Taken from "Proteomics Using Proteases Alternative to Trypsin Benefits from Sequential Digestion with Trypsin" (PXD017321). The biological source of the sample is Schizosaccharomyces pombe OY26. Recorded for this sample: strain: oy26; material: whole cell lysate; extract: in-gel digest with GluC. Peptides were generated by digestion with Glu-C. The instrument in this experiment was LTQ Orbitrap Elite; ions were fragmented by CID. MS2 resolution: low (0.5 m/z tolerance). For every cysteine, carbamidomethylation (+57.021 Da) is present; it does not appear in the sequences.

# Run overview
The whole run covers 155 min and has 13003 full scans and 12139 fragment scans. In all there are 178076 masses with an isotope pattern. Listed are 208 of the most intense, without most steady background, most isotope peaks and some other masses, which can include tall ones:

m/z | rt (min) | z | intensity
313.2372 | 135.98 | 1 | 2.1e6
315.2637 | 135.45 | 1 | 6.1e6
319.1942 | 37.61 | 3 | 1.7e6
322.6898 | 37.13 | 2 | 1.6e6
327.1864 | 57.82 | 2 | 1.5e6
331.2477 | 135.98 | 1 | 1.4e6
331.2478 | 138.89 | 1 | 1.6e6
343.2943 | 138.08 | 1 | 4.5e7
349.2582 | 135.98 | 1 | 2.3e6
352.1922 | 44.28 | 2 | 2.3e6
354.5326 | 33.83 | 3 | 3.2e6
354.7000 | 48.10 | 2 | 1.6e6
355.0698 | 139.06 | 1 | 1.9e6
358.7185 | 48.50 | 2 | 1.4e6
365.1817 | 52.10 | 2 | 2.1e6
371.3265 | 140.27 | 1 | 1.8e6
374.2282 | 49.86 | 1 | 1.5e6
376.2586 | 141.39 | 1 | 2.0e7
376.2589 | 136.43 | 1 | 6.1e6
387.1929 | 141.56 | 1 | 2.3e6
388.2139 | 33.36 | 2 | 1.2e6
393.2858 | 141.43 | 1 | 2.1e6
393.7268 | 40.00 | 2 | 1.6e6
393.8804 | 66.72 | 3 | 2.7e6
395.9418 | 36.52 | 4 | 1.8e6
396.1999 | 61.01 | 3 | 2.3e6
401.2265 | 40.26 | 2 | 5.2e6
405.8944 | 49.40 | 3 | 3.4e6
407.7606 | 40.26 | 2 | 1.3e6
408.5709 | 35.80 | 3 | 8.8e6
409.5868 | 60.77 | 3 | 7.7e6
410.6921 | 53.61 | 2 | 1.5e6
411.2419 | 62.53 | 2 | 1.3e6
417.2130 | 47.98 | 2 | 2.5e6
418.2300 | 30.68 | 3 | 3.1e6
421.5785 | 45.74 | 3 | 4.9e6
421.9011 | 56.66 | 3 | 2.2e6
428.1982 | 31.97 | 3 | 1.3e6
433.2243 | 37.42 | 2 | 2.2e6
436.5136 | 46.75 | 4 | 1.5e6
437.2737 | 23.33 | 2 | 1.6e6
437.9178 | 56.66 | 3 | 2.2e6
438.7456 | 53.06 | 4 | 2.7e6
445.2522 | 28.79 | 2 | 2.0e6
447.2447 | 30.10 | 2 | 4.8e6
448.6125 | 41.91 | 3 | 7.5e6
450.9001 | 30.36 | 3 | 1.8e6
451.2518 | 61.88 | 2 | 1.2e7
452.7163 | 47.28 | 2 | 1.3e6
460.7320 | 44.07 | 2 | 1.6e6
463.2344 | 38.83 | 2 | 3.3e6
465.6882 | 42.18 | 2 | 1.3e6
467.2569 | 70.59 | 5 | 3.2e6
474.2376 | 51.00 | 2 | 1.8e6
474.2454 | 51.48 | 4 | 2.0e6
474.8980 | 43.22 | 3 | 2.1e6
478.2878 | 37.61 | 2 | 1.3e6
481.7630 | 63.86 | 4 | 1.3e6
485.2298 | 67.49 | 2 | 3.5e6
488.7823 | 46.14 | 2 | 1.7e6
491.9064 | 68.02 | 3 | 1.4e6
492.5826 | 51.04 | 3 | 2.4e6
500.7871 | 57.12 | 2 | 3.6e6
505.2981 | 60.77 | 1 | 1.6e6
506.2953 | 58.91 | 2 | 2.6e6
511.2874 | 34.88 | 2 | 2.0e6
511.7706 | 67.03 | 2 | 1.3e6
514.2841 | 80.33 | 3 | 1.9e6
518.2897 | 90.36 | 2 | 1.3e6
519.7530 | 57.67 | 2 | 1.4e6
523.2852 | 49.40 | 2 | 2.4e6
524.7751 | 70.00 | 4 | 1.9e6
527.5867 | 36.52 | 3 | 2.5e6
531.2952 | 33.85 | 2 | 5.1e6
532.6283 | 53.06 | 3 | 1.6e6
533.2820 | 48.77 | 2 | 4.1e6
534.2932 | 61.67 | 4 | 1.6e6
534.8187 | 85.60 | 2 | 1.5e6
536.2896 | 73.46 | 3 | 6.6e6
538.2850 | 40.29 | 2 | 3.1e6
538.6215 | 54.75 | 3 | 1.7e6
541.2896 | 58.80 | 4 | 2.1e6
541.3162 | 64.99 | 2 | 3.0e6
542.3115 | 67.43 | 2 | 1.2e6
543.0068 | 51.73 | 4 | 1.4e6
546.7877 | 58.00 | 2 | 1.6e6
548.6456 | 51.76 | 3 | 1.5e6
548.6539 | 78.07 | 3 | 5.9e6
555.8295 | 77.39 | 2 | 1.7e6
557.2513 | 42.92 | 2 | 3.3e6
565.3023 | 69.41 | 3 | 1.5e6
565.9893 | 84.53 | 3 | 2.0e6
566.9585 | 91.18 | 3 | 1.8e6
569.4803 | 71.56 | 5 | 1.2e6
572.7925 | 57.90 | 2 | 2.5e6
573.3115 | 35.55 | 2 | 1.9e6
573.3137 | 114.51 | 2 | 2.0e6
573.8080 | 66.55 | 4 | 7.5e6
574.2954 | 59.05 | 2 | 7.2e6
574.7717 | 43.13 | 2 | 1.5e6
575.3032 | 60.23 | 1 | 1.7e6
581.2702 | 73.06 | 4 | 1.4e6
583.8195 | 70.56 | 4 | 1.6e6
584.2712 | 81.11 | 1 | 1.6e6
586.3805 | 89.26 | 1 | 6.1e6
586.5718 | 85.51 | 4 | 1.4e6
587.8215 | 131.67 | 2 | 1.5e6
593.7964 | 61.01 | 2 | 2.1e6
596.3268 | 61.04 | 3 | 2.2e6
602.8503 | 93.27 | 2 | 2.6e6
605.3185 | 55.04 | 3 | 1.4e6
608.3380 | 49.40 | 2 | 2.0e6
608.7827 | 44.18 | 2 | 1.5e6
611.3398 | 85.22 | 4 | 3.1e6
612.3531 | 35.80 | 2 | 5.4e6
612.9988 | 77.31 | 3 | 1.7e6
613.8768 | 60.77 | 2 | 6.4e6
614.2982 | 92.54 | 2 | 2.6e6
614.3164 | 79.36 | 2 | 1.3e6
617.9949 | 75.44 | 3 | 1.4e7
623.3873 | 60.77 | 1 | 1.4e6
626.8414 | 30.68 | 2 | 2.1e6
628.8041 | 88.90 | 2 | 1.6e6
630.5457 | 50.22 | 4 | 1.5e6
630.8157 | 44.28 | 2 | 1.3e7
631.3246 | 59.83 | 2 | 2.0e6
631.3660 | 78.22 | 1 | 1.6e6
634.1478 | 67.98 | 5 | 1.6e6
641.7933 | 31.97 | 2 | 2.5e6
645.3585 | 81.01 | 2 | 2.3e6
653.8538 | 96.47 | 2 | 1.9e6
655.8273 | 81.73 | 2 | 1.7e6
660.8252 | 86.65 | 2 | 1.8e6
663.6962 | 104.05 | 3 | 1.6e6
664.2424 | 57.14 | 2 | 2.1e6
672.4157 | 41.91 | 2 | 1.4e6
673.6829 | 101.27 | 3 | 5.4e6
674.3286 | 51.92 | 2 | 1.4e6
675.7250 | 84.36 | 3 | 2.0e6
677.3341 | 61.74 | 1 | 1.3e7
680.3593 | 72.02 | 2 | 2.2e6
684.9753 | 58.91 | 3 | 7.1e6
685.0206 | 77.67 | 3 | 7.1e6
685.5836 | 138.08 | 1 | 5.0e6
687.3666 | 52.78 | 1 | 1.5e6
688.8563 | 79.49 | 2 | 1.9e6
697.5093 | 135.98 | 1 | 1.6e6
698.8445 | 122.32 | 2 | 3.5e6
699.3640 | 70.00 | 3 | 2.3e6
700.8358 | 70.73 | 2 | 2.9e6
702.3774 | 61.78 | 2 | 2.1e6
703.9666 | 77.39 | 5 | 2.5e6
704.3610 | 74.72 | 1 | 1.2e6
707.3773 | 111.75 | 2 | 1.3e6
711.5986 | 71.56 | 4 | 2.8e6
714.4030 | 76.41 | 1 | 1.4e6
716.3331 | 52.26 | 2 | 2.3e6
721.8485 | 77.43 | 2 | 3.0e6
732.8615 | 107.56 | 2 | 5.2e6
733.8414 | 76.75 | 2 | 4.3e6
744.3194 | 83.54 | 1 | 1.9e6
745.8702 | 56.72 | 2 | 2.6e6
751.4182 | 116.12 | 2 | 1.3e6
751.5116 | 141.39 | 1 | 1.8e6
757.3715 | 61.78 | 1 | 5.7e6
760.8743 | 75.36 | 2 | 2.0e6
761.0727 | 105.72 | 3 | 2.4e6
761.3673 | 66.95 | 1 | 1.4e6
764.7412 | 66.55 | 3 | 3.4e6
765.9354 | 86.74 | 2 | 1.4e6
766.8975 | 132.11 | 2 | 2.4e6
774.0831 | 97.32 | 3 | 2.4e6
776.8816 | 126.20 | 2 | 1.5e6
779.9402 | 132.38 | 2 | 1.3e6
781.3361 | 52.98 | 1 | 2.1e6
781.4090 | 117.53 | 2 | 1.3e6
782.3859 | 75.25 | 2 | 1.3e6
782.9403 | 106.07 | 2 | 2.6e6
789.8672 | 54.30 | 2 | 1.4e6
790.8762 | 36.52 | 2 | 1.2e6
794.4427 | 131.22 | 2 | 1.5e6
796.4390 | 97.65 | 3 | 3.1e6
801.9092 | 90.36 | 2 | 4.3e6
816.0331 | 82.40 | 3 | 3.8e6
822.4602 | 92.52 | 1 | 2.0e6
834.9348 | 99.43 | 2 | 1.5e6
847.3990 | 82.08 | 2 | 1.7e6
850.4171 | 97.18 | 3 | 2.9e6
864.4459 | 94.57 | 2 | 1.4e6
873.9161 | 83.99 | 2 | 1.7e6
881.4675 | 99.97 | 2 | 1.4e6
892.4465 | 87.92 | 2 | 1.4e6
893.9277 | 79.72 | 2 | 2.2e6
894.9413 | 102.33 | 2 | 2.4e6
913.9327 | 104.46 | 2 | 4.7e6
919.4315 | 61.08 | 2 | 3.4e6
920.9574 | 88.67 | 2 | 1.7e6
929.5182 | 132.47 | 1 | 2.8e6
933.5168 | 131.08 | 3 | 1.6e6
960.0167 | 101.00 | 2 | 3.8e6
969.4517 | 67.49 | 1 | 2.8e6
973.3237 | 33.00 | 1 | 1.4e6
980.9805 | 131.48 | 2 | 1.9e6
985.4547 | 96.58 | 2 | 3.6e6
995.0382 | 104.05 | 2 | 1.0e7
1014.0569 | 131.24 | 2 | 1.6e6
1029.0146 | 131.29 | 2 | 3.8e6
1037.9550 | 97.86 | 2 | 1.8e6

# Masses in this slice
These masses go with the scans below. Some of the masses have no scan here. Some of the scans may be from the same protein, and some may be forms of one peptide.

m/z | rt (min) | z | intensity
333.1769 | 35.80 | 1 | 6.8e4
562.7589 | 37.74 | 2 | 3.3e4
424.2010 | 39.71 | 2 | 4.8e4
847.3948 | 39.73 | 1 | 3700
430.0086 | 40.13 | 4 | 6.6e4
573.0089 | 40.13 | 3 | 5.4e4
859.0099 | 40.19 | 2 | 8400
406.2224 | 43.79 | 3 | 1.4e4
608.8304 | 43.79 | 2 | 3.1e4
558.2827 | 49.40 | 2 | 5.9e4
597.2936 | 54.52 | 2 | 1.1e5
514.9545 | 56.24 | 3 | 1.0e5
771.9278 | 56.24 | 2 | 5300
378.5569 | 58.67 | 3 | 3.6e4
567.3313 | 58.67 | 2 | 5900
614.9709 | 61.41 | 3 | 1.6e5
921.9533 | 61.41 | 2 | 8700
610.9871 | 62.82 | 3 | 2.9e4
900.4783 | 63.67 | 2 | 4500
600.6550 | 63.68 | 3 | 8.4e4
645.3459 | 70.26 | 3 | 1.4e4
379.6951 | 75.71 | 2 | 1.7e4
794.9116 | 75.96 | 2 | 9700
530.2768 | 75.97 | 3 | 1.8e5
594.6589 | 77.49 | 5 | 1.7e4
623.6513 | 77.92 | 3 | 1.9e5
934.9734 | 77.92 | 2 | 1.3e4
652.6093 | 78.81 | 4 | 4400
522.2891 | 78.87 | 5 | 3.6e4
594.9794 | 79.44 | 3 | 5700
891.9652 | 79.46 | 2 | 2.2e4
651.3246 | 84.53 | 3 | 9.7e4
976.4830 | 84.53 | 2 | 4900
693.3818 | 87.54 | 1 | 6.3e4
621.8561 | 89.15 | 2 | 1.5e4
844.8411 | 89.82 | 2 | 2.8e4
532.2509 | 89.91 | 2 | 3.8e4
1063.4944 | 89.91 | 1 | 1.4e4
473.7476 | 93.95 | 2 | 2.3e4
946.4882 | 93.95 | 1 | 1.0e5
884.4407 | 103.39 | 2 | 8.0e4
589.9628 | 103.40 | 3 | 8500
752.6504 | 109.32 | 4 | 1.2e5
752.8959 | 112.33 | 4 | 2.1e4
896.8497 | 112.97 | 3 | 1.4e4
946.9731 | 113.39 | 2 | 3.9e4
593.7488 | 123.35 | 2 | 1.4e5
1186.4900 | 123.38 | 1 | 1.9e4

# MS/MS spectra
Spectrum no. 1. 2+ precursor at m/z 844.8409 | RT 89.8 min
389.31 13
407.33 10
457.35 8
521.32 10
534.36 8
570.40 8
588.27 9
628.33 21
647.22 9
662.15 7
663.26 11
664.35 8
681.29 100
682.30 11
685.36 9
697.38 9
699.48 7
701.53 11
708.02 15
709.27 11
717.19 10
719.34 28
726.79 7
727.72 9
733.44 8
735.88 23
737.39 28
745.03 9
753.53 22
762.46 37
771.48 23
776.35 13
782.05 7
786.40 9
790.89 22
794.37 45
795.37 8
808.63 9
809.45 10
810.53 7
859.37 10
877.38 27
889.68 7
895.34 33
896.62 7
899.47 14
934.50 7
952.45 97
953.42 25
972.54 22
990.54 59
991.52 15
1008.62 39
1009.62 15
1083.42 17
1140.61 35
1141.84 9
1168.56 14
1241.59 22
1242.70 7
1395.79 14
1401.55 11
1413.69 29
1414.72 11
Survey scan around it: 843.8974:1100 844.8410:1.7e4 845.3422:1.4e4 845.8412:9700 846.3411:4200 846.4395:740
Possible sequences:
1) SLSCTGMGTICNMGAE - very strong, 99%
From: Aconitate hydratase, mitochondrial (SPAC24C9.06c, O13966)
Ions assigned: y4 = 407.33 | y5 or a5 = 521.32 | b6-H2O = 588.27 | y6-H2O = 663.26 | y6 = 681.29 | y6 isotope = 682.30 | a7 = 709.27 | b7-H2O = 719.34 | b7 = 737.39 | b8-H2O or y7-H2O = 776.35 | y7 or b8 = 794.37 | b9-H2O or y8-H2O = 877.38 | y8 = 895.34 | y9-H2O = 934.50 | y9 = 952.45 | y9 isotope = 953.42 | b10-H2O = 990.54 | b10-H2O isotope = 991.52 | b10 = 1008.62 | b10 isotope = 1009.62 | y10 = 1083.42 | y11 = 1140.61 | b11 = 1168.56 | y12 = 1241.59 | y12 isotope = 1242.70 | y13 = 1401.55 | b13 = 1413.69 | b13 isotope = 1414.72

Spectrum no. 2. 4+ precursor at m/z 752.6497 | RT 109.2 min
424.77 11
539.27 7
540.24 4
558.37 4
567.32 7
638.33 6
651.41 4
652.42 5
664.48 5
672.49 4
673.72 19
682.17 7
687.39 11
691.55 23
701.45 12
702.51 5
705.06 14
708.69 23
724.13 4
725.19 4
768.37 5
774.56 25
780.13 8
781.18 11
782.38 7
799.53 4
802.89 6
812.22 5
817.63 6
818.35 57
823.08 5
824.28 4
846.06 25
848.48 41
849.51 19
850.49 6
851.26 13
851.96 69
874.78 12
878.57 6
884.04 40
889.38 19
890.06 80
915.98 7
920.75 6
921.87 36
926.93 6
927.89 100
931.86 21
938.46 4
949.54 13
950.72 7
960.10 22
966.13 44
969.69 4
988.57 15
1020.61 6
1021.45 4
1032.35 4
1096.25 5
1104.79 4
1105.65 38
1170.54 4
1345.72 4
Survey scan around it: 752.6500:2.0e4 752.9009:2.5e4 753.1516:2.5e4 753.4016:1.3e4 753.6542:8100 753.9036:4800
Possible sequences:
1) IDLNTLEPHLNGPFTPDLATPISKFKE - very strong, 99%
From: Aconitate hydratase, mitochondrial (SPAC24C9.06c, O13966)
Ions assigned: y7++ = 424.77 | b5-H2O = 539.27 | y10++ = 567.32 | y5 = 638.33 | b6-H2O = 652.42 | y12++ = 673.72 | y19+++ = 705.06 | y13++ = 724.13 | b14++ or b7-H2O = 781.18 | b7 = 799.53 | y15++ = 846.06 | y7 = 848.48 | y7 isotope = 849.51 | y16++ = 874.78 | y17++ = 931.86 | y8 = 949.54 | y8 isotope = 950.72 | y9 = 1020.61 | y9 isotope = 1021.45 | y12 = 1345.72

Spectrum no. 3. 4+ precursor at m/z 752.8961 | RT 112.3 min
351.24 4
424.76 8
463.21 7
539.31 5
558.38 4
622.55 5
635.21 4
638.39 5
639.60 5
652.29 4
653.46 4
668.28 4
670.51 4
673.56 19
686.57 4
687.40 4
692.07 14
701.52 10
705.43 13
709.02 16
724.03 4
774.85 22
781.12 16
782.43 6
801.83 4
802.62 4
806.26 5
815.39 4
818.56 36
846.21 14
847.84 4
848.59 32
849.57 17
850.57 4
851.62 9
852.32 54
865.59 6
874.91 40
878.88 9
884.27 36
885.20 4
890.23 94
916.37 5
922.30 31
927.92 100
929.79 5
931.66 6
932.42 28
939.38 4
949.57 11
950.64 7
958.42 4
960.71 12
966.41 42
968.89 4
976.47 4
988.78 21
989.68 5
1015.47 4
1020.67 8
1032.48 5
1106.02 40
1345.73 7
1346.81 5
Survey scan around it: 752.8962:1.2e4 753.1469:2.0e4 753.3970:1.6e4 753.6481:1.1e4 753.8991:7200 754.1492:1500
Compared with scan 2, this peptide measures about 0.99 Da heavier. Shared peaks include scan 2's y8, y9, y12, y12++, y13++, y15++, y16++ and y19+++.
Possible sequences:
1) IDLNTLEPHLN[+0.9840]GPFTPDLATPISKFKE - moderate, 70%
From: Aconitate hydratase, mitochondrial (SPAC24C9.06c, O13966), if the peptide is right
Ions assigned: y7++ = 424.76 | b5-H2O = 539.31 | y5 = 638.39 | b6-H2O = 652.29 | b6 = 670.51 | y12++ = 673.56 | y19+++ = 705.43 | y13++ = 724.03 | y22+++ = 818.56 | y15++ = 846.21 | y7 = 848.59 | y7 isotope = 849.57 | y16++ = 874.91 | y24+++ = 890.23 | y25+++ = 927.92 | y17++ or y8-NH3 = 932.42 | y8 = 949.57 | y8 isotope = 950.64 | y18++ = 988.78 | b9-H2O = 1015.47 | y9 = 1020.67 | y20++ = 1106.02 | y12 = 1345.73 | y12 isotope = 1346.81

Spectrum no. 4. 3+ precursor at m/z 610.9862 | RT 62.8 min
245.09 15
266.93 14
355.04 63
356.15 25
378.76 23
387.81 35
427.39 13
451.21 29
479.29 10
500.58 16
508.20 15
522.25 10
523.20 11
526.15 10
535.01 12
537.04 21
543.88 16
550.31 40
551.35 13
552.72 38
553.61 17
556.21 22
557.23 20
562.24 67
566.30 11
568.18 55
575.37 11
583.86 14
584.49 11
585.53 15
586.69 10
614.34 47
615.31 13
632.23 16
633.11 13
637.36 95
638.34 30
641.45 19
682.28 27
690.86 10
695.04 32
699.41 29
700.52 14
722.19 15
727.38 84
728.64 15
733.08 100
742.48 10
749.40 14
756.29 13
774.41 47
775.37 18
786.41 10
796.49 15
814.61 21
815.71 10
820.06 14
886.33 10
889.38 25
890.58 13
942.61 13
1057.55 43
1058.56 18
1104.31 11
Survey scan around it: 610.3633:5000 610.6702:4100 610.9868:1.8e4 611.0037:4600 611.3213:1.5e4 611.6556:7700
Possible sequences:
1) RLLSSGISQDHSVFRE - very strong, 99%
From: Septin homolog spn1 (spn1, O36023)
Ions assigned: y6++ = 387.81 | y3 = 451.21 | y4 = 550.31 | y4 isotope = 551.35 | y9++ = 552.72 | b15+++ = 562.24 | b6 = 614.34 | b6 isotope = 615.31 | y5 = 637.36 | y5 isotope = 638.34 | b12++ = 641.45 | b13++ = 690.86 | a7 = 699.41 | b7 = 727.38 | y6 = 774.41 | y6 isotope = 775.37 | b8-H2O = 796.49 | b8 = 814.61 | b8 isotope = 815.71 | y7 = 889.38 | b9 = 942.61 | b10 = 1057.55 | b10 isotope = 1058.56

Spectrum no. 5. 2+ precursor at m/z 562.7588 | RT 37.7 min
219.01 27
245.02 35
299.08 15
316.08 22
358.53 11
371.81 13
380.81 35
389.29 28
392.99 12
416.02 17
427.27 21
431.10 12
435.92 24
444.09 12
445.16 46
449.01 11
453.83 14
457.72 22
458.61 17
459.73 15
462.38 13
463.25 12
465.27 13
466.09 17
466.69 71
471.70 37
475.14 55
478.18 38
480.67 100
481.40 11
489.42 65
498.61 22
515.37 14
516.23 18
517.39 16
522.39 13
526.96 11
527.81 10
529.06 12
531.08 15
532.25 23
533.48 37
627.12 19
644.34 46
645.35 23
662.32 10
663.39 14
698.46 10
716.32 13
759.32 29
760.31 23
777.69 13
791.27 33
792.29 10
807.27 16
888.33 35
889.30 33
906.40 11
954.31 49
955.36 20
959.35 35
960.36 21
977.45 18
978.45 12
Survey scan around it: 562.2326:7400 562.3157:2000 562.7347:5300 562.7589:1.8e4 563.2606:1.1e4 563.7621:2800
Possible sequences: no reliable match

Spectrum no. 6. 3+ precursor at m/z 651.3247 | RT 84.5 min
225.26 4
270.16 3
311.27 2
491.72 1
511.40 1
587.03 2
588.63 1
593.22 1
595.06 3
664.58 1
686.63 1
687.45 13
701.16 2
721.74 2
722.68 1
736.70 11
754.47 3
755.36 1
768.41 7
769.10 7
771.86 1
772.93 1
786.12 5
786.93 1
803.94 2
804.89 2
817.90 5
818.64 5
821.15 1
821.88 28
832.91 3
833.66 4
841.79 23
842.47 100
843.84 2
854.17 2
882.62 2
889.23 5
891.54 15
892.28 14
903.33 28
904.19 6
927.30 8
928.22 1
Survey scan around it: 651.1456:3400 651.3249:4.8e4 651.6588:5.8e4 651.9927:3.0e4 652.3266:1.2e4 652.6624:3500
Possible sequences:
1) VAVPVTVHCDHLIEAYE - very strong, 99%
From: Aconitate hydratase, mitochondrial (SPAC24C9.06c, O13966)
Ions assigned: b3 = 270.16 | y2 = 311.27 | b14++ = 786.12 | b15++ = 821.88 | y14-H2O++ = 832.91 | y14++ = 841.79 | y15++ = 891.54 | b16++ = 903.33 | y16++ = 927.30

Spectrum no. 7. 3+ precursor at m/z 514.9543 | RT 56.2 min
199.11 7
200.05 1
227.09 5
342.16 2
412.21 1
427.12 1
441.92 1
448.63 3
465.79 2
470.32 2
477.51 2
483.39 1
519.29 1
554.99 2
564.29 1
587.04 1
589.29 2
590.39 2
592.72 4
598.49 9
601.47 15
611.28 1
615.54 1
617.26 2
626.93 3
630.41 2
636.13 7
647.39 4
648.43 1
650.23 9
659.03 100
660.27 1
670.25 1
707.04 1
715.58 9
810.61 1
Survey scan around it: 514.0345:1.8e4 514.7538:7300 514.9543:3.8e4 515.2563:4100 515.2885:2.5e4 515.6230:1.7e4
Possible sequences:
1) LLDGQKLQGAATAKE - very strong, 99%
From: Glycerol-3-phosphate dehydrogenase [NAD(+)] 2 (gpd2, Q09845)
Ions assigned: a2 = 199.11 | b2 = 227.09 | b12++ = 598.49 | y12++ = 601.47 | y7 = 647.39 | y7 isotope = 648.43 | y13-H2O++ or y13-NH3++ = 650.23 | y13++ = 659.03 | y14++ = 715.58

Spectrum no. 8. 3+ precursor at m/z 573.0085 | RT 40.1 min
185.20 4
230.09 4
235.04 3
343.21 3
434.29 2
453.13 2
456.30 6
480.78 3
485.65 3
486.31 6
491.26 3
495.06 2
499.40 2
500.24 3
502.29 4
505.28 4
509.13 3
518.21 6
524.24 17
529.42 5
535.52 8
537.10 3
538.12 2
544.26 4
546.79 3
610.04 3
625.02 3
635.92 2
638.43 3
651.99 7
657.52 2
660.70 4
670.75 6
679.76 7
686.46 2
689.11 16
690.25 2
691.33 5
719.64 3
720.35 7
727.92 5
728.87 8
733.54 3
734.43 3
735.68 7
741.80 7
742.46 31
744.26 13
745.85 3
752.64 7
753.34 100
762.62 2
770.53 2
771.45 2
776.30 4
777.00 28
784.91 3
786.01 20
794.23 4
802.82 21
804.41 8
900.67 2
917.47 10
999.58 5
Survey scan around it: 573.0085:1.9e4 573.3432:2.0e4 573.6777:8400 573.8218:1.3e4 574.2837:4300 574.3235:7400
Possible sequences:
1) IVKKRLNRPLTYSE - very strong, 99%
From: Aconitate hydratase, mitochondrial (SPAC24C9.06c, O13966)
Ions assigned: a2 = 185.20 | b13+++ = 524.24 | y9++ = 546.79 | y10++ = 625.02 | y11++ = 689.11 | y6-H2O = 691.33 | b12++ = 742.46 | y12-H2O++ or y12-NH3++ = 744.26 | y12++ = 753.34 | y13++ = 802.82

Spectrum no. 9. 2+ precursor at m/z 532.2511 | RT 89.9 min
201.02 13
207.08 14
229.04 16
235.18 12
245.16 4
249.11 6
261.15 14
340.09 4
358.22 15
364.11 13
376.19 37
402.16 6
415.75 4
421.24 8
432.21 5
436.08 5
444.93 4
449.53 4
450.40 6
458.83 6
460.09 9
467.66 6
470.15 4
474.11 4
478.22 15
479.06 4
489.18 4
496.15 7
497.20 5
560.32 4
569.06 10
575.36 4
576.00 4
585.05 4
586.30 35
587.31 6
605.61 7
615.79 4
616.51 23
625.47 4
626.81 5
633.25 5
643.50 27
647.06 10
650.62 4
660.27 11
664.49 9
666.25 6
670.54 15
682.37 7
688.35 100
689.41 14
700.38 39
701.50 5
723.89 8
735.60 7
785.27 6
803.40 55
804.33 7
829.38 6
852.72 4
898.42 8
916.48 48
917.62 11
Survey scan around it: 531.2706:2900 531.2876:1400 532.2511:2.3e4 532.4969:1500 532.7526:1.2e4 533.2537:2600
Possible sequences:
1) AYEGGPIDLE - very strong, 99%
From: Aconitate hydratase, mitochondrial (SPAC24C9.06c, O13966)
Ions assigned: a2 = 207.08 | b2 = 235.18 | y2 = 261.15 | y3-H2O = 358.22 | b3 = 364.11 | y3 = 376.19 | b4 = 421.24 | b5 = 478.22 | b5 isotope = 479.06 | y4 = 489.18 | b6 = 575.36 | y5 = 586.30 | y5 isotope = 587.31 | y6 = 643.50 | y7-H2O = 682.37 | b7 = 688.35 | b7 isotope = 689.41 | y7 = 700.38 | y7 isotope = 701.50 | b8 = 803.40 | b8 isotope = 804.33 | y8 = 829.38 | b9-H2O = 898.42 | b9 = 916.48 | b9 isotope = 917.62

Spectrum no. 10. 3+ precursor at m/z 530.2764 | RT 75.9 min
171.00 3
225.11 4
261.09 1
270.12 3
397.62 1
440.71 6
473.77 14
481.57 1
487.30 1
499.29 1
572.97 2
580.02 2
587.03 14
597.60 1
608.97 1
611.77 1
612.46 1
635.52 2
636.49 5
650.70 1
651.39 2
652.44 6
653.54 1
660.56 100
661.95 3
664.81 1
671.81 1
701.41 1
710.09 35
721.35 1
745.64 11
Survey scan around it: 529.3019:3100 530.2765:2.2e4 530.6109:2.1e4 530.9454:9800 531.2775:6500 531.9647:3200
Compared with scan 6, the neutral mass is about 363.14 Da lighter. Shared peaks include scan 6's b3. Shifted by that mass, divided by the ion's charge: that scan's y14++ to 660.56 (y11++ here), y15++ to 710.09 (y12++ here), y16++ to 745.64 (y13++ here).
Possible sequences:
1) VAVPVTVHCDHLIE - strong, 90%
From: Aconitate hydratase, mitochondrial (SPAC24C9.06c, O13966)
Ions assigned: b2 = 171.00 | b3 = 270.12 | y11+++ = 440.71 | y11-H2O++ = 651.39 | y11++ = 660.56 | y12++ = 710.09 | y13++ = 745.64

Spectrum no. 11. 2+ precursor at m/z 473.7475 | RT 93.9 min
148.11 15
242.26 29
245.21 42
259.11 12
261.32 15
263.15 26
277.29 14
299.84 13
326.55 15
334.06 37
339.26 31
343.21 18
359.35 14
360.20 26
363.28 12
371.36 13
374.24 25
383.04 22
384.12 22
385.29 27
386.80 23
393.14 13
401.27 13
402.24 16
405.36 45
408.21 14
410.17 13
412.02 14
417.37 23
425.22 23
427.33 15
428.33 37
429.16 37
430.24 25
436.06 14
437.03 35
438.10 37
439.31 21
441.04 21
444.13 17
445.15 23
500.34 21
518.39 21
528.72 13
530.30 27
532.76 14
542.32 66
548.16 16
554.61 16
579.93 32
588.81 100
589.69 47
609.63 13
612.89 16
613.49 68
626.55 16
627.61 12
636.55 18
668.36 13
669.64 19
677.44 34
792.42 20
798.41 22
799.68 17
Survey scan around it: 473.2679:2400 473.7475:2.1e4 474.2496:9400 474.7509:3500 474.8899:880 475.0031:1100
Possible sequences:
1) FAPIIAADE - very strong, 98%
From: Aconitate hydratase, mitochondrial (SPAC24C9.06c, O13966)
Ions assigned: y1 = 148.11 | y2 = 263.15 | y3 = 334.06 | y4 = 405.36 | y5 = 518.39 | b5 = 542.32 | b6 = 613.49

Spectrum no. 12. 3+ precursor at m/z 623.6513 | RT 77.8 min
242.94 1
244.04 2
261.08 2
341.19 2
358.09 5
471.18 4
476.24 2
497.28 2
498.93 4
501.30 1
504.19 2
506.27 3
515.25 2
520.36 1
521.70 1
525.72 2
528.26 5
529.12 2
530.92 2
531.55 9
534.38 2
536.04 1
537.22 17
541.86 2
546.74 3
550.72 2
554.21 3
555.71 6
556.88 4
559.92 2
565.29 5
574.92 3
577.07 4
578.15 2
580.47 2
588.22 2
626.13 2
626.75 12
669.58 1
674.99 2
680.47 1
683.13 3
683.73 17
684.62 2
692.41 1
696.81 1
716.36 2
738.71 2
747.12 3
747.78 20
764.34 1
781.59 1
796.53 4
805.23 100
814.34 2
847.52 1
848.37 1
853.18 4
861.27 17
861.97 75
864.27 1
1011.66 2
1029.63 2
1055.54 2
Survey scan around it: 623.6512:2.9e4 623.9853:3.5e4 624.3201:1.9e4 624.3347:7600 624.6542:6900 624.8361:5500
Possible sequences:
1) KILYGHLDDPVNQDIE - very strong, 99%
From: Aconitate hydratase, mitochondrial (SPAC24C9.06c, O13966)
Ions assigned: y3-H2O = 358.09 | b9++ = 528.26 | b14+++ = 537.22 | b10++ = 577.07 | b11++ = 626.75 | b12++ = 683.73 | b13++ = 747.78 | b14++ = 805.23 | b15++ = 861.27 | b9 = 1055.54

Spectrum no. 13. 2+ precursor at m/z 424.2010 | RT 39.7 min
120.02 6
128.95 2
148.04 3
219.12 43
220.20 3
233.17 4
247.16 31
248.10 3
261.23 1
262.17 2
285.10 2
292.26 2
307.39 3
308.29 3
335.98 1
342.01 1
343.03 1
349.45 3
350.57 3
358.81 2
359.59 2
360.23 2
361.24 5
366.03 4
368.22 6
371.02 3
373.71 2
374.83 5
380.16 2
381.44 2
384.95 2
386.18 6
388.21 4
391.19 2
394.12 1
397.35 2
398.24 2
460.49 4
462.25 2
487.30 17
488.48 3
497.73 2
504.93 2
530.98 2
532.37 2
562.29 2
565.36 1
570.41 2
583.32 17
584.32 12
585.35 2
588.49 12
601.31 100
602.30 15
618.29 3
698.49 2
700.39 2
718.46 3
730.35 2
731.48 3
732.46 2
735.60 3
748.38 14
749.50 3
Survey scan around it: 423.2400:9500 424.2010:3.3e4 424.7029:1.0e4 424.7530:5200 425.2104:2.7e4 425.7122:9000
Possible sequences:
1) VFNTTHE - very strong, 99%
From: Glycerol-3-phosphate dehydrogenase [NAD(+)] 2 (gpd2, Q09845)
Ions assigned: y1 = 148.04 | a2 = 219.12 | b2 = 247.16 | b3 = 361.24 | y3-H2O = 368.22 | y3 = 386.18 | y4 = 487.30 | y4 isotope = 488.48 | y5-H2O = 583.32 | y5 = 601.31 | y5 isotope = 602.30 | b6 = 700.39 | y6-H2O = 730.35 | y6 = 748.38 | y6 isotope = 749.50

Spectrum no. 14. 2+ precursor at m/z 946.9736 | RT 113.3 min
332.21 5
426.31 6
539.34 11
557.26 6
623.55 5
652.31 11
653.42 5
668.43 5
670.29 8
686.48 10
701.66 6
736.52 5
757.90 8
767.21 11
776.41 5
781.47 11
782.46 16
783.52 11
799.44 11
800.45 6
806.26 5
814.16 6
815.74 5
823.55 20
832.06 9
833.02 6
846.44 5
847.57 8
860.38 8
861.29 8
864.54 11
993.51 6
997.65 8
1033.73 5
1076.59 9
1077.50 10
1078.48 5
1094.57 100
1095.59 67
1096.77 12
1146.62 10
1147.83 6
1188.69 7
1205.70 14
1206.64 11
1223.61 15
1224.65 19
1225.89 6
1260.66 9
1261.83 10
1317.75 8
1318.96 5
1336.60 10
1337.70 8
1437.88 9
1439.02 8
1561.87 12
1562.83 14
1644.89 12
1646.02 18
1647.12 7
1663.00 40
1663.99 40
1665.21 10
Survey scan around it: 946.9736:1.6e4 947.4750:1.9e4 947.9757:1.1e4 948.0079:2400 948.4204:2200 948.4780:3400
Possible sequences:
1) IDLNTLEPHLNGPFTPD - very strong, 99%
From: Aconitate hydratase, mitochondrial (SPAC24C9.06c, O13966)
Ions assigned: y3 = 332.21 | b5-H2O = 539.34 | b5 = 557.26 | b6-H2O = 652.31 | b6 = 670.29 | y14++ = 776.41 | b7-H2O = 781.47 | b7-NH3 = 782.46 | b7 = 799.44 | b7 isotope = 800.45 | b15++ = 832.06 | y8 = 860.38 | y9 = 997.65 | b9 = 1033.73 | y10-H2O = 1076.59 | y10-NH3 = 1077.50 | y10-NH3 isotope = 1078.48 | y10 = 1094.57 | y10 isotope = 1095.59 | b10 = 1146.62 | y11 = 1223.61 | b11 = 1260.66 | b12 = 1317.75 | y12 = 1336.60 | y12 isotope = 1337.70 | y13 = 1437.88 | y13 isotope = 1439.02 | b14 = 1561.87 | b14 isotope = 1562.83 | b15-H2O = 1644.89 | b15 = 1663.00 | b15 isotope = 1663.99

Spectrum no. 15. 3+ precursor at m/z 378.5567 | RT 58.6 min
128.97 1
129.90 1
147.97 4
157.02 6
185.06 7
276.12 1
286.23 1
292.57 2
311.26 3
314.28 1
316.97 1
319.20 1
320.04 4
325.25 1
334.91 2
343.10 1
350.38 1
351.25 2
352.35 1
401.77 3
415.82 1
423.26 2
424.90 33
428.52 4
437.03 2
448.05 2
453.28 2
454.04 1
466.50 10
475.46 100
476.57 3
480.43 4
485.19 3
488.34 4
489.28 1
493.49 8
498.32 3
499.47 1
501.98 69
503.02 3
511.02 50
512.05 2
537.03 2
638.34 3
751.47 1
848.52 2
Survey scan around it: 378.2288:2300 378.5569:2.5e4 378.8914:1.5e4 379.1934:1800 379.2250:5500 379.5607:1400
Possible sequences:
1) LATPISKFKE - very strong, 99%
From: Aconitate hydratase, mitochondrial (SPAC24C9.06c, O13966)
Ions assigned: y1 = 147.97 | a2 = 157.02 | b2 = 185.06 | y5++ = 320.04 | y7++ = 424.90 | y8-H2O++ = 466.50 | y8++ = 475.46 | b9++ = 493.49 | y9-H2O++ = 501.98 | y9++ = 511.02 | y5 = 638.34

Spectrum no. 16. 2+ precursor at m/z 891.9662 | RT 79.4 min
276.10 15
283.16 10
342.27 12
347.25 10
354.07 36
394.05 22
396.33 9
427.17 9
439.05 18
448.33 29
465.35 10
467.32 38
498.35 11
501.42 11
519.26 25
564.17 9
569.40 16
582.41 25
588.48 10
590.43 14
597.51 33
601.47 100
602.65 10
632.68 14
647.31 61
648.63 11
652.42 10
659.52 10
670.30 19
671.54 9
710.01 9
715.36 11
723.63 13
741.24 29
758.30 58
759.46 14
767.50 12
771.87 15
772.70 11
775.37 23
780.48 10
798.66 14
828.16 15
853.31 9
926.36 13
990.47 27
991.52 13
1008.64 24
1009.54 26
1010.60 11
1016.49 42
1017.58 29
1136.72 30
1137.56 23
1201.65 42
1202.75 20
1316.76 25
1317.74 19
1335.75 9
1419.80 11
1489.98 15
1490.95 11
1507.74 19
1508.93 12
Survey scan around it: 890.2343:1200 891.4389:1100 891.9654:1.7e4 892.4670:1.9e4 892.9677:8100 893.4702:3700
Against scan 7, the neutral mass is about 240.08 Da heavier. Recurring here: that scan's y7, y12++ and y14++. Shifted by that mass: that scan's b2 to 467.32 (b4 here).
Possible sequences:
1) [-17.0265]-QELLDGQKLQGAATAKE - very strong, 99%
From: Glycerol-3-phosphate dehydrogenase [NAD(+)] 2 (gpd2, Q09845)
Ions assigned: y2 = 276.10 | y3 = 347.25 | b3 = 354.07 | y4 = 448.33 | b4 = 467.32 | y5 = 519.26 | b5-H2O = 564.17 | b5 = 582.41 | y6 = 590.43 | b11++ = 597.51 | y12++ = 601.47 | y7 = 647.31 | y14++ = 715.36 | b7 = 767.50 | y15++ = 771.87 | y8 = 775.37 | b9-H2O = 990.47 | b9 = 1008.64 | y10 = 1016.49 | y10 isotope = 1017.58 | b10 = 1136.72 | b10 isotope = 1137.56 | y12 = 1201.65 | y12 isotope = 1202.75 | y13 = 1316.76 | b13 = 1335.75 | b14-NH3 = 1419.80 | b15 = 1507.74 | b15 isotope = 1508.93

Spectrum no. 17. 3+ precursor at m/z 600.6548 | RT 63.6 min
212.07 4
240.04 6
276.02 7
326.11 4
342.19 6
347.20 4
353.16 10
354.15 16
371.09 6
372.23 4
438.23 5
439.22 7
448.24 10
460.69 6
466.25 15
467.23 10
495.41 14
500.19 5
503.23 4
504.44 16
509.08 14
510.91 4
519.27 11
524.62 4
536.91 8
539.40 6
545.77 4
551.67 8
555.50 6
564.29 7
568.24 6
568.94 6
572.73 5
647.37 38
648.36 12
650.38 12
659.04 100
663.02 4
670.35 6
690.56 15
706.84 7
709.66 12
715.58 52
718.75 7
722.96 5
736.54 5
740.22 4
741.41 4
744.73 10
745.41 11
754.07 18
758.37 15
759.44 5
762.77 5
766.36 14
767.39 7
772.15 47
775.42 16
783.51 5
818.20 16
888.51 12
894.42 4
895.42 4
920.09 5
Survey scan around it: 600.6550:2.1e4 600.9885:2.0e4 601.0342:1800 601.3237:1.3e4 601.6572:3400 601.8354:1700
Compared with scan 16, the neutral mass is about 17.02 Da heavier. Shared peaks include that scan's y3, y4, y5, y7, y8, y14++ and y15++.
Possible sequences:
1) QELLDGQKLQGAATAKE - very strong, 99%
From: Glycerol-3-phosphate dehydrogenase [NAD(+)] 2 (gpd2, Q09845)
Ions assigned: y3 = 347.20 | b3-H2O = 353.16 | b3-NH3 = 354.15 | y4 = 448.24 | b4-H2O = 466.25 | b9-H2O++ = 504.44 | y10++ = 509.08 | y5 = 519.27 | y7 = 647.37 | y7 isotope = 648.36 | y13++ = 659.04 | y14++ = 715.58 | b15-H2O++ = 754.07 | y8-NH3 = 758.37 | y8-NH3 isotope = 759.44 | b7-H2O = 766.36 | y15++ = 772.15 | y8 = 775.42 | b16-H2O++ = 818.20 | y9 = 888.51

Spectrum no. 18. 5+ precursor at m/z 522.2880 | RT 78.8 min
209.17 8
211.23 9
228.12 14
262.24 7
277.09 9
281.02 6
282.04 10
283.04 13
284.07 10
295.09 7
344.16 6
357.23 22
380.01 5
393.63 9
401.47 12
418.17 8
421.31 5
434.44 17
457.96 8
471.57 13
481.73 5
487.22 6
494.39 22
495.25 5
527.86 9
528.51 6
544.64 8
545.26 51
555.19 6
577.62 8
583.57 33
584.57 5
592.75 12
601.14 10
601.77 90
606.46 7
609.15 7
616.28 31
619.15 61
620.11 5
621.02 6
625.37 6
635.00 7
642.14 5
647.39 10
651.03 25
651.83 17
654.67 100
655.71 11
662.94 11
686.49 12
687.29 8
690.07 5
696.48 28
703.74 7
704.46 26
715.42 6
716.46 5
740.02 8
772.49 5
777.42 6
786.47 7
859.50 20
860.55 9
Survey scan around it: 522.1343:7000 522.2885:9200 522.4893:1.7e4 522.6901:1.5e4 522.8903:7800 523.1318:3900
Possible sequences:
1) HAALEPRYLGGAAVITKSFARIHE - very strong, 99%
From: Aconitate hydratase, mitochondrial (SPAC24C9.06c, O13966)
Ions assigned: b2 = 209.17 | y8++ or a5 = 494.39 | y9++ = 545.26 | b11++ = 583.57 | y10++ = 601.77 | b12++ or b6 = 619.15 | y5 = 625.37 | y11++ = 651.03 | b13++ = 654.67 | y12++ = 686.49 | y6 = 772.49 | y7 = 859.50 | y7 isotope = 860.55

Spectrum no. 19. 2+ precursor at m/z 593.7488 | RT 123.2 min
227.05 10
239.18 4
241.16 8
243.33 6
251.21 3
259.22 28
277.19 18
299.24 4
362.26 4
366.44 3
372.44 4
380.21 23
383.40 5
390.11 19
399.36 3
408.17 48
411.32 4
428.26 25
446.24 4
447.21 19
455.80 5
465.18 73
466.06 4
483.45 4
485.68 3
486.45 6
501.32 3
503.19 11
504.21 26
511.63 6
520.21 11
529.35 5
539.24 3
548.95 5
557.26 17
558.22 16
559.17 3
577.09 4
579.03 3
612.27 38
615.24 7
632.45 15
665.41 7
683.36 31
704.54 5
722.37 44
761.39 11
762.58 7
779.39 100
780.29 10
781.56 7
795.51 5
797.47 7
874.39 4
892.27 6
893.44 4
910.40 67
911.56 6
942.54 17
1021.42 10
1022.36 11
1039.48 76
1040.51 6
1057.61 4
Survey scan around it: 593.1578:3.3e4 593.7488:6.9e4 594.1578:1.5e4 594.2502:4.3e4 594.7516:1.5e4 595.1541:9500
Possible sequences:
1) [+42.0106]-SDYGFANIEE - very strong, 99%
From: Aspartate aminotransferase, cytoplasmic (aat2, O42652)
Ions assigned: b2-H2O = 227.05 | y2-H2O = 259.22 | y2 = 277.19 | a3 = 380.21 | b3-H2O or y3 = 390.11 | b3 = 408.17 | b4-H2O = 447.21 | b4 = 465.18 | b4 isotope = 466.06 | y4 = 504.21 | y5-H2O = 557.26 | b5 = 612.27 | b6-H2O = 665.41 | b6 = 683.36 | y6 = 722.37 | y7-H2O = 761.39 | y7-H2O isotope = 762.58 | y7 = 779.39 | b7 = 797.47 | b8 = 910.40 | b8 isotope = 911.56 | y8 = 942.54 | b9-H2O = 1021.42 | b9-NH3 = 1022.36 | b9 = 1039.48 | y9 = 1057.61

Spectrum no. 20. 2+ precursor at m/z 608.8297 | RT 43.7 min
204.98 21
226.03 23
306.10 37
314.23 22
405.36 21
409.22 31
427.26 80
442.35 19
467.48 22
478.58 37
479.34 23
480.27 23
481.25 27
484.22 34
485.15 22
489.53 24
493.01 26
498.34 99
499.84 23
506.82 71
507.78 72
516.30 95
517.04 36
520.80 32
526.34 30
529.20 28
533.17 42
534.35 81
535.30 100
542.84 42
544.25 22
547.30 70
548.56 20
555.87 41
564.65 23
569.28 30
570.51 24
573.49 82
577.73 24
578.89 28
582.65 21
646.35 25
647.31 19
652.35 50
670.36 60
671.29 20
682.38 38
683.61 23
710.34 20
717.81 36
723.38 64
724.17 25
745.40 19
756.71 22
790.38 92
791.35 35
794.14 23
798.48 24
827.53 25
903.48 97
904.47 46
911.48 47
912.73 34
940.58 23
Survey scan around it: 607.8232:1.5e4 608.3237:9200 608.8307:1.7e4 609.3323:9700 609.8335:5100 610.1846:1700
Possible sequences:
1) ANKLKDQLTGE - very strong, 99%
From: Aconitate hydratase, mitochondrial (SPAC24C9.06c, O13966)
Ions assigned: y2 = 204.98 | y3 = 306.10 | b3 = 314.23 | b4-H2O = 409.22 | b4 = 427.26 | y9++ = 516.30 | y5 = 547.30 | y10++ = 573.49 | b6-H2O = 652.35 | b6 = 670.36 | b6 isotope = 671.29 | y7 = 790.38 | y7 isotope = 791.35 | b7 = 798.48 | y8 = 903.48 | y8 isotope = 904.47 | b8 = 911.48

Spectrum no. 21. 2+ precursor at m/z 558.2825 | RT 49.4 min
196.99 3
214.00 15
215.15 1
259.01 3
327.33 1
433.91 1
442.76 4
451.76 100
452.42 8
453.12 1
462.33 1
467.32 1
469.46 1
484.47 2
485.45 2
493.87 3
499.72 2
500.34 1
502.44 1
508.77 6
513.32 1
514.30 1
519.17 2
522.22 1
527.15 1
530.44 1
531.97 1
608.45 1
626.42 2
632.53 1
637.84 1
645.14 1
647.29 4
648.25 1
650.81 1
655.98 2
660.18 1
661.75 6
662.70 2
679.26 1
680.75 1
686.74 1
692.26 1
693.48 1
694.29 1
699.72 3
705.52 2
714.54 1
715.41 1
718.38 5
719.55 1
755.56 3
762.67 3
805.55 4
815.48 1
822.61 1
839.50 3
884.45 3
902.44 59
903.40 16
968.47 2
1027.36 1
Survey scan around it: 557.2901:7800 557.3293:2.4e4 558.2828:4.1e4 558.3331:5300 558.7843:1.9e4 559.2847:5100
Possible sequences:
1) VNPSAKLEEE - very strong, 99%
From: Septin homolog spn1 (spn1, O36023)
Ions assigned: b2-NH3 = 196.99 | b2 = 214.00 | y2-H2O = 259.01 | y8-H2O++ = 442.76 | y8++ = 451.76 | y9-H2O++ = 499.72 | y9++ = 508.77 | y5 = 647.29 | y5 isotope = 648.25 | y6 = 718.38 | y6 isotope = 719.55 | b8 = 839.50 | y8-H2O = 884.45 | y8 = 902.44 | y8 isotope = 903.40 | b9 = 968.47

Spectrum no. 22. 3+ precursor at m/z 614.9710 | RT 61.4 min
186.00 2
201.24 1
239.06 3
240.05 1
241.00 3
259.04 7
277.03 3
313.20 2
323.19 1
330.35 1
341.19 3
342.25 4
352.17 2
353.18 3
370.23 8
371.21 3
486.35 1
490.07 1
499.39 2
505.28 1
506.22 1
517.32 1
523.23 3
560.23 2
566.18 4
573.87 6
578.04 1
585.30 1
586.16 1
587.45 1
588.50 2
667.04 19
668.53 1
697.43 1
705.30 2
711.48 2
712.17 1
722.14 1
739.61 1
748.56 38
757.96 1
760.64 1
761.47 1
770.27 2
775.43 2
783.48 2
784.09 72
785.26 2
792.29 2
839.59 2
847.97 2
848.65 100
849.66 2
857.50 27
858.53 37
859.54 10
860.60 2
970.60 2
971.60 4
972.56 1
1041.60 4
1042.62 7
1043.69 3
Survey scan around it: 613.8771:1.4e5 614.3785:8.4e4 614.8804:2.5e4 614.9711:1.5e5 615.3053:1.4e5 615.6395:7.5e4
Possible sequences:
1) YLRATNRSAIADYAEE - strong, 90%
From: Aconitate hydratase, mitochondrial (SPAC24C9.06c, O13966)
Ions assigned: b10++ = 573.87 | b12++ = 667.04 | b13++ = 748.56 | y14++ or b14++ = 784.09 | b15-H2O++ = 839.59 | b15++ = 848.65 | b7-H2O = 857.50 | b7-NH3 = 858.53 | b7-NH3 isotope = 859.54

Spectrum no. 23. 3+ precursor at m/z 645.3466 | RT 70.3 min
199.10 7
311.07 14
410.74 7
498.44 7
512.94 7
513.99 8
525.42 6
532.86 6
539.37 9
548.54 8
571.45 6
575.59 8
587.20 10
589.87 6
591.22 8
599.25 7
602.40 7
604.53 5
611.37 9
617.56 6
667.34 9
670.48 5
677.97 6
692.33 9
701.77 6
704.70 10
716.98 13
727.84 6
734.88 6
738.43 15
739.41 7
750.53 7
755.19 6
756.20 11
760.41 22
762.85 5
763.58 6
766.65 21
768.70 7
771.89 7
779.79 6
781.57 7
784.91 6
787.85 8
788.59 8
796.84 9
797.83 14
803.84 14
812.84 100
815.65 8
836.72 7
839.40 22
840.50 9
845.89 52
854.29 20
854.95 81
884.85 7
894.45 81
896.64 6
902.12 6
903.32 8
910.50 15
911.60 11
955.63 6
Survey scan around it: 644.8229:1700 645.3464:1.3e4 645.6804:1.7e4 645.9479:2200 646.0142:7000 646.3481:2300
Possible sequences:
1) LLDGQKLQGAATAKEVYE - very strong, 99%
From: Glycerol-3-phosphate dehydrogenase [NAD(+)] 2 (gpd2, Q09845)
Ions assigned: y2 = 311.07 | y4 or b11-H2O++ = 539.37 | b11++ = 548.54 | y5 = 667.34 | y13++ = 704.70 | y6 = 738.43 | y6 isotope = 739.41 | b7-H2O = 750.53 | b15++ = 762.85 | y15++ = 796.84 | b16++ = 812.84 | y7 = 839.40 | y7 isotope = 840.50 | y16++ = 854.29 | b17++ = 894.45 | b8 = 896.64 | y8 = 910.50 | y8 isotope = 911.60

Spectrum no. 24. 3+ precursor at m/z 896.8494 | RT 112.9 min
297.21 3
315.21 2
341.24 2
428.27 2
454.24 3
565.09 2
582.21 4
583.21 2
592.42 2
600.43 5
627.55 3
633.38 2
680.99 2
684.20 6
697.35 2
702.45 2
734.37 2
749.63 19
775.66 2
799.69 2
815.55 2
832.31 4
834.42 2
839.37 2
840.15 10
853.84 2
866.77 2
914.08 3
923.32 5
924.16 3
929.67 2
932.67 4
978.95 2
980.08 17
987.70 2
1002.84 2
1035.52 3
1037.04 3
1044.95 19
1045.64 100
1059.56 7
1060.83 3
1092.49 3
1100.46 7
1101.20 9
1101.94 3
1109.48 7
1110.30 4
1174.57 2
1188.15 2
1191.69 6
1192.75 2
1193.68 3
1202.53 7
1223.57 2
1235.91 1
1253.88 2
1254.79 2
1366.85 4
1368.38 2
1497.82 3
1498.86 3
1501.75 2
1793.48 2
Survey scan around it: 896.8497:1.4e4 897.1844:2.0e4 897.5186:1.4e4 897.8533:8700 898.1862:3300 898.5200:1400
Possible sequences:
1) TALGEQPQAPVVPNVKPFEKLSILI - strong, 90%
From: Elongator complex protein 1 (elp1, O59704)
Ions assigned: a4 = 315.21 | b5-H2O = 454.24 | b6-H2O = 582.21 | b6 = 600.43 | b7 = 697.35 | y13++ = 749.63 | y17++ = 932.67 | y19++ = 1044.95 | y9 = 1059.56 | b11 = 1092.49 | y20++ = 1109.48 | b12 = 1191.69 | b12 isotope = 1192.75 | y22++ = 1202.53 | y13 = 1497.82 | y13 isotope = 1498.86 | b15 = 1501.75

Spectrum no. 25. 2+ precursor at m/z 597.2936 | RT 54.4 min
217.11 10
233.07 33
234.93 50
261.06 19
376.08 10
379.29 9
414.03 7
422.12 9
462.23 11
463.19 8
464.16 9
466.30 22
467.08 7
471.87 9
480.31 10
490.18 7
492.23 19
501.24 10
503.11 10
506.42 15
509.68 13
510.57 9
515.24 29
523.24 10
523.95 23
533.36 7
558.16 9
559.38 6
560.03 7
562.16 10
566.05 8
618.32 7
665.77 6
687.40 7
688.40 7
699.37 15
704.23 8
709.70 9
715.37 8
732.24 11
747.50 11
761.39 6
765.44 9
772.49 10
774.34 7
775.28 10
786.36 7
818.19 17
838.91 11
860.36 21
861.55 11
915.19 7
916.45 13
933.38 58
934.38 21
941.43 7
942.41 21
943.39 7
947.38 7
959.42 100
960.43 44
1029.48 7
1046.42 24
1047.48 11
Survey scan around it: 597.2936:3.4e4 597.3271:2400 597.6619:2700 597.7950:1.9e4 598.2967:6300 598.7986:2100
Possible sequences:
1) FLDNQNKVSE - very strong, 99%
From: Glycerol-3-phosphate dehydrogenase [NAD(+)] 2 (gpd2, Q09845)
Ions assigned: a2 = 233.07 | y2 = 234.93 | b2 = 261.06 | b3 = 376.08 | y4 = 462.23 | b8++ = 480.31 | b4 = 490.18 | y9++ or b9++ = 523.95 | y5-H2O = 558.16 | b5 = 618.32 | b6 = 732.24 | y7 = 818.19 | b7 = 860.36 | b7 isotope = 861.55 | y8 = 933.38 | y8 isotope = 934.38 | b8-H2O = 941.43 | b8-NH3 = 942.41 | b8-NH3 isotope = 943.39 | b8 = 959.42 | b8 isotope = 960.43 | y9 or b9 = 1046.42

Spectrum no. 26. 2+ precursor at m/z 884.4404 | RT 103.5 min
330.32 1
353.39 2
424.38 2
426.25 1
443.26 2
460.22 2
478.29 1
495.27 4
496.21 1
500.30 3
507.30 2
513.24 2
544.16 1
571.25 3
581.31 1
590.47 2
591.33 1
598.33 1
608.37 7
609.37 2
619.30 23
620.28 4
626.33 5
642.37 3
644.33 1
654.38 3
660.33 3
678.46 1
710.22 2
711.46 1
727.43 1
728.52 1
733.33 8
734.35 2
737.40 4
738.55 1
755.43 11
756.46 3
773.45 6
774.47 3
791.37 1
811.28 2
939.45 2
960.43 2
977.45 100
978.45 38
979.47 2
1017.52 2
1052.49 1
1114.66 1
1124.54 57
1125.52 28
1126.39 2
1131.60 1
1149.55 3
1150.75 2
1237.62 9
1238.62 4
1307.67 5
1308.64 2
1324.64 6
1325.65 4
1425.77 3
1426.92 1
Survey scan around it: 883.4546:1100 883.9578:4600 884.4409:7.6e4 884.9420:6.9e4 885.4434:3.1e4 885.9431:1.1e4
Possible sequences:
1) IGATTSIFPFNPRMSE - very strong, 99%
From: Aconitate hydratase, mitochondrial (SPAC24C9.06c, O13966)
Ions assigned: b6-H2O = 513.24 | y5 = 619.30 | y5 isotope = 620.28 | b7-H2O = 626.33 | y6 = 733.33 | y6 isotope = 734.35 | b8-H2O = 773.45 | b8-H2O isotope = 774.47 | y8 = 977.45 | y8 isotope = 978.45 | y9 = 1124.54 | y9 isotope = 1125.52 | b11 = 1149.55 | y10 = 1237.62 | y10 isotope = 1238.62 | y11-NH3 = 1307.67 | y11-NH3 isotope = 1308.64 | y11 = 1324.64 | y11 isotope = 1325.65 | y12 = 1425.77 | y12 isotope = 1426.92

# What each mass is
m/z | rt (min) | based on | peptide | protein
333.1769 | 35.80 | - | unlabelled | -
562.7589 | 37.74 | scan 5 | unlabelled | -
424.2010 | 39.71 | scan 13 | VFNTTHE | gpd2
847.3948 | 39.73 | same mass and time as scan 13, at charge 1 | VFNTTHE | gpd2
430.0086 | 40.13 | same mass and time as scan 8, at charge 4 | IVKKRLNRPLTYSE | SPAC24C9.06c
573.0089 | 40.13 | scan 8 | IVKKRLNRPLTYSE | SPAC24C9.06c
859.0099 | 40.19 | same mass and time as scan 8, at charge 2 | IVKKRLNRPLTYSE | SPAC24C9.06c
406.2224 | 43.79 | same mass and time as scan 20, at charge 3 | ANKLKDQLTGE | SPAC24C9.06c
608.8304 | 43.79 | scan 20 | ANKLKDQLTGE | SPAC24C9.06c
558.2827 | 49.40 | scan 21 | VNPSAKLEEE | spn1
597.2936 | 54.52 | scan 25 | FLDNQNKVSE | gpd2
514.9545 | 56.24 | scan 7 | LLDGQKLQGAATAKE | gpd2
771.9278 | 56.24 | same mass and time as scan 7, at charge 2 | LLDGQKLQGAATAKE | gpd2
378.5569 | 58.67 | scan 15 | LATPISKFKE | SPAC24C9.06c
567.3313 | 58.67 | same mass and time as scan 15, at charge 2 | LATPISKFKE | SPAC24C9.06c
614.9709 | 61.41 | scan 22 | YLRATNRSAIADYAEE | SPAC24C9.06c
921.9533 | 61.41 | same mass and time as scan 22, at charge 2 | YLRATNRSAIADYAEE | SPAC24C9.06c
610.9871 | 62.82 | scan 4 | RLLSSGISQDHSVFRE | spn1
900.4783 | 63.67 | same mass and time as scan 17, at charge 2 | QELLDGQKLQGAATAKE | gpd2
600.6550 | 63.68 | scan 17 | QELLDGQKLQGAATAKE | gpd2
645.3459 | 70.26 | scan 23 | LLDGQKLQGAATAKEVYE | gpd2
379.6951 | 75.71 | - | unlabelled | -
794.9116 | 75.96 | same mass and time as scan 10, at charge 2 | VAVPVTVHCDHLIE | SPAC24C9.06c
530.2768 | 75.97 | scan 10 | VAVPVTVHCDHLIE | SPAC24C9.06c
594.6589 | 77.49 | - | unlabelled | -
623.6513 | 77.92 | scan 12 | KILYGHLDDPVNQDIE | SPAC24C9.06c
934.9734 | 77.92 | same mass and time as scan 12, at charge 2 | KILYGHLDDPVNQDIE | SPAC24C9.06c
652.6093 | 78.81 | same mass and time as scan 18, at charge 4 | HAALEPRYLGGAAVITKSFARIHE | SPAC24C9.06c
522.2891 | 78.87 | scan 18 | HAALEPRYLGGAAVITKSFARIHE | SPAC24C9.06c
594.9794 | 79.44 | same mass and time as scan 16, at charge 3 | [-17.0265]-QELLDGQKLQGAATAKE | gpd2
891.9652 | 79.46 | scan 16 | [-17.0265]-QELLDGQKLQGAATAKE | gpd2
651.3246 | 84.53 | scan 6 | VAVPVTVHCDHLIEAYE | SPAC24C9.06c
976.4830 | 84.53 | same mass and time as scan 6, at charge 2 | VAVPVTVHCDHLIEAYE | SPAC24C9.06c
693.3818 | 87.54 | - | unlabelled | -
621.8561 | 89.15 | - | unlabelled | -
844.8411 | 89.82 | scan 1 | SLSCTGMGTICNMGAE | SPAC24C9.06c
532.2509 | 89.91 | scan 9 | AYEGGPIDLE | SPAC24C9.06c
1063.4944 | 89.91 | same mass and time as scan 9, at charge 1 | AYEGGPIDLE | SPAC24C9.06c
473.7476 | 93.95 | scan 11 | FAPIIAADE | SPAC24C9.06c
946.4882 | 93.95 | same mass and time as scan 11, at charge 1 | FAPIIAADE | SPAC24C9.06c
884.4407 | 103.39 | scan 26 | IGATTSIFPFNPRMSE | SPAC24C9.06c
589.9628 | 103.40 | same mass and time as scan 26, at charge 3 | IGATTSIFPFNPRMSE | SPAC24C9.06c
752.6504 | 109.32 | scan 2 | IDLNTLEPHLNGPFTPDLATPISKFKE | SPAC24C9.06c
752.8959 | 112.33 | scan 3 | IDLNTLEPHLN[+0.9840]GPFTPDLATPISKFKE (uncertain) | SPAC24C9.06c, if the peptide is right
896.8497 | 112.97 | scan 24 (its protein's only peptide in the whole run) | TALGEQPQAPVVPNVKPFEKLSILI | elp1 (rests on one peptide)
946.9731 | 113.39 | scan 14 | IDLNTLEPHLNGPFTPD | SPAC24C9.06c
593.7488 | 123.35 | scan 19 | [+42.0106]-SDYGFANIEE | aat2
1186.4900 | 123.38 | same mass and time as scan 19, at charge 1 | [+42.0106]-SDYGFANIEE | aat2

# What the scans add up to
- Scans 1, 2, 6, 8, 9, 10, 11, 12, 14, 15, 18, 20, 22 and 26: 14 peptides of Aconitate hydratase, mitochondrial (SPAC24C9.06c, O13966). These scans cover residues 61-90, 125-148, 281-337, 347-373, 635-645 and 679-702 of its 789 residues. Scan 3 may belong here too.
- Scans 4 and 21: 2 peptides of Septin homolog spn1 (spn1, O36023). These scans cover residues 364-389 of its 469 residues.
- Scans 7, 13, 16, 17, 23 and 25: 5 peptides of Glycerol-3-phosphate dehydrogenase [NAD(+)] 2 (gpd2, Q09845). These scans cover residues 79-85 and 320-349 of its 373 residues.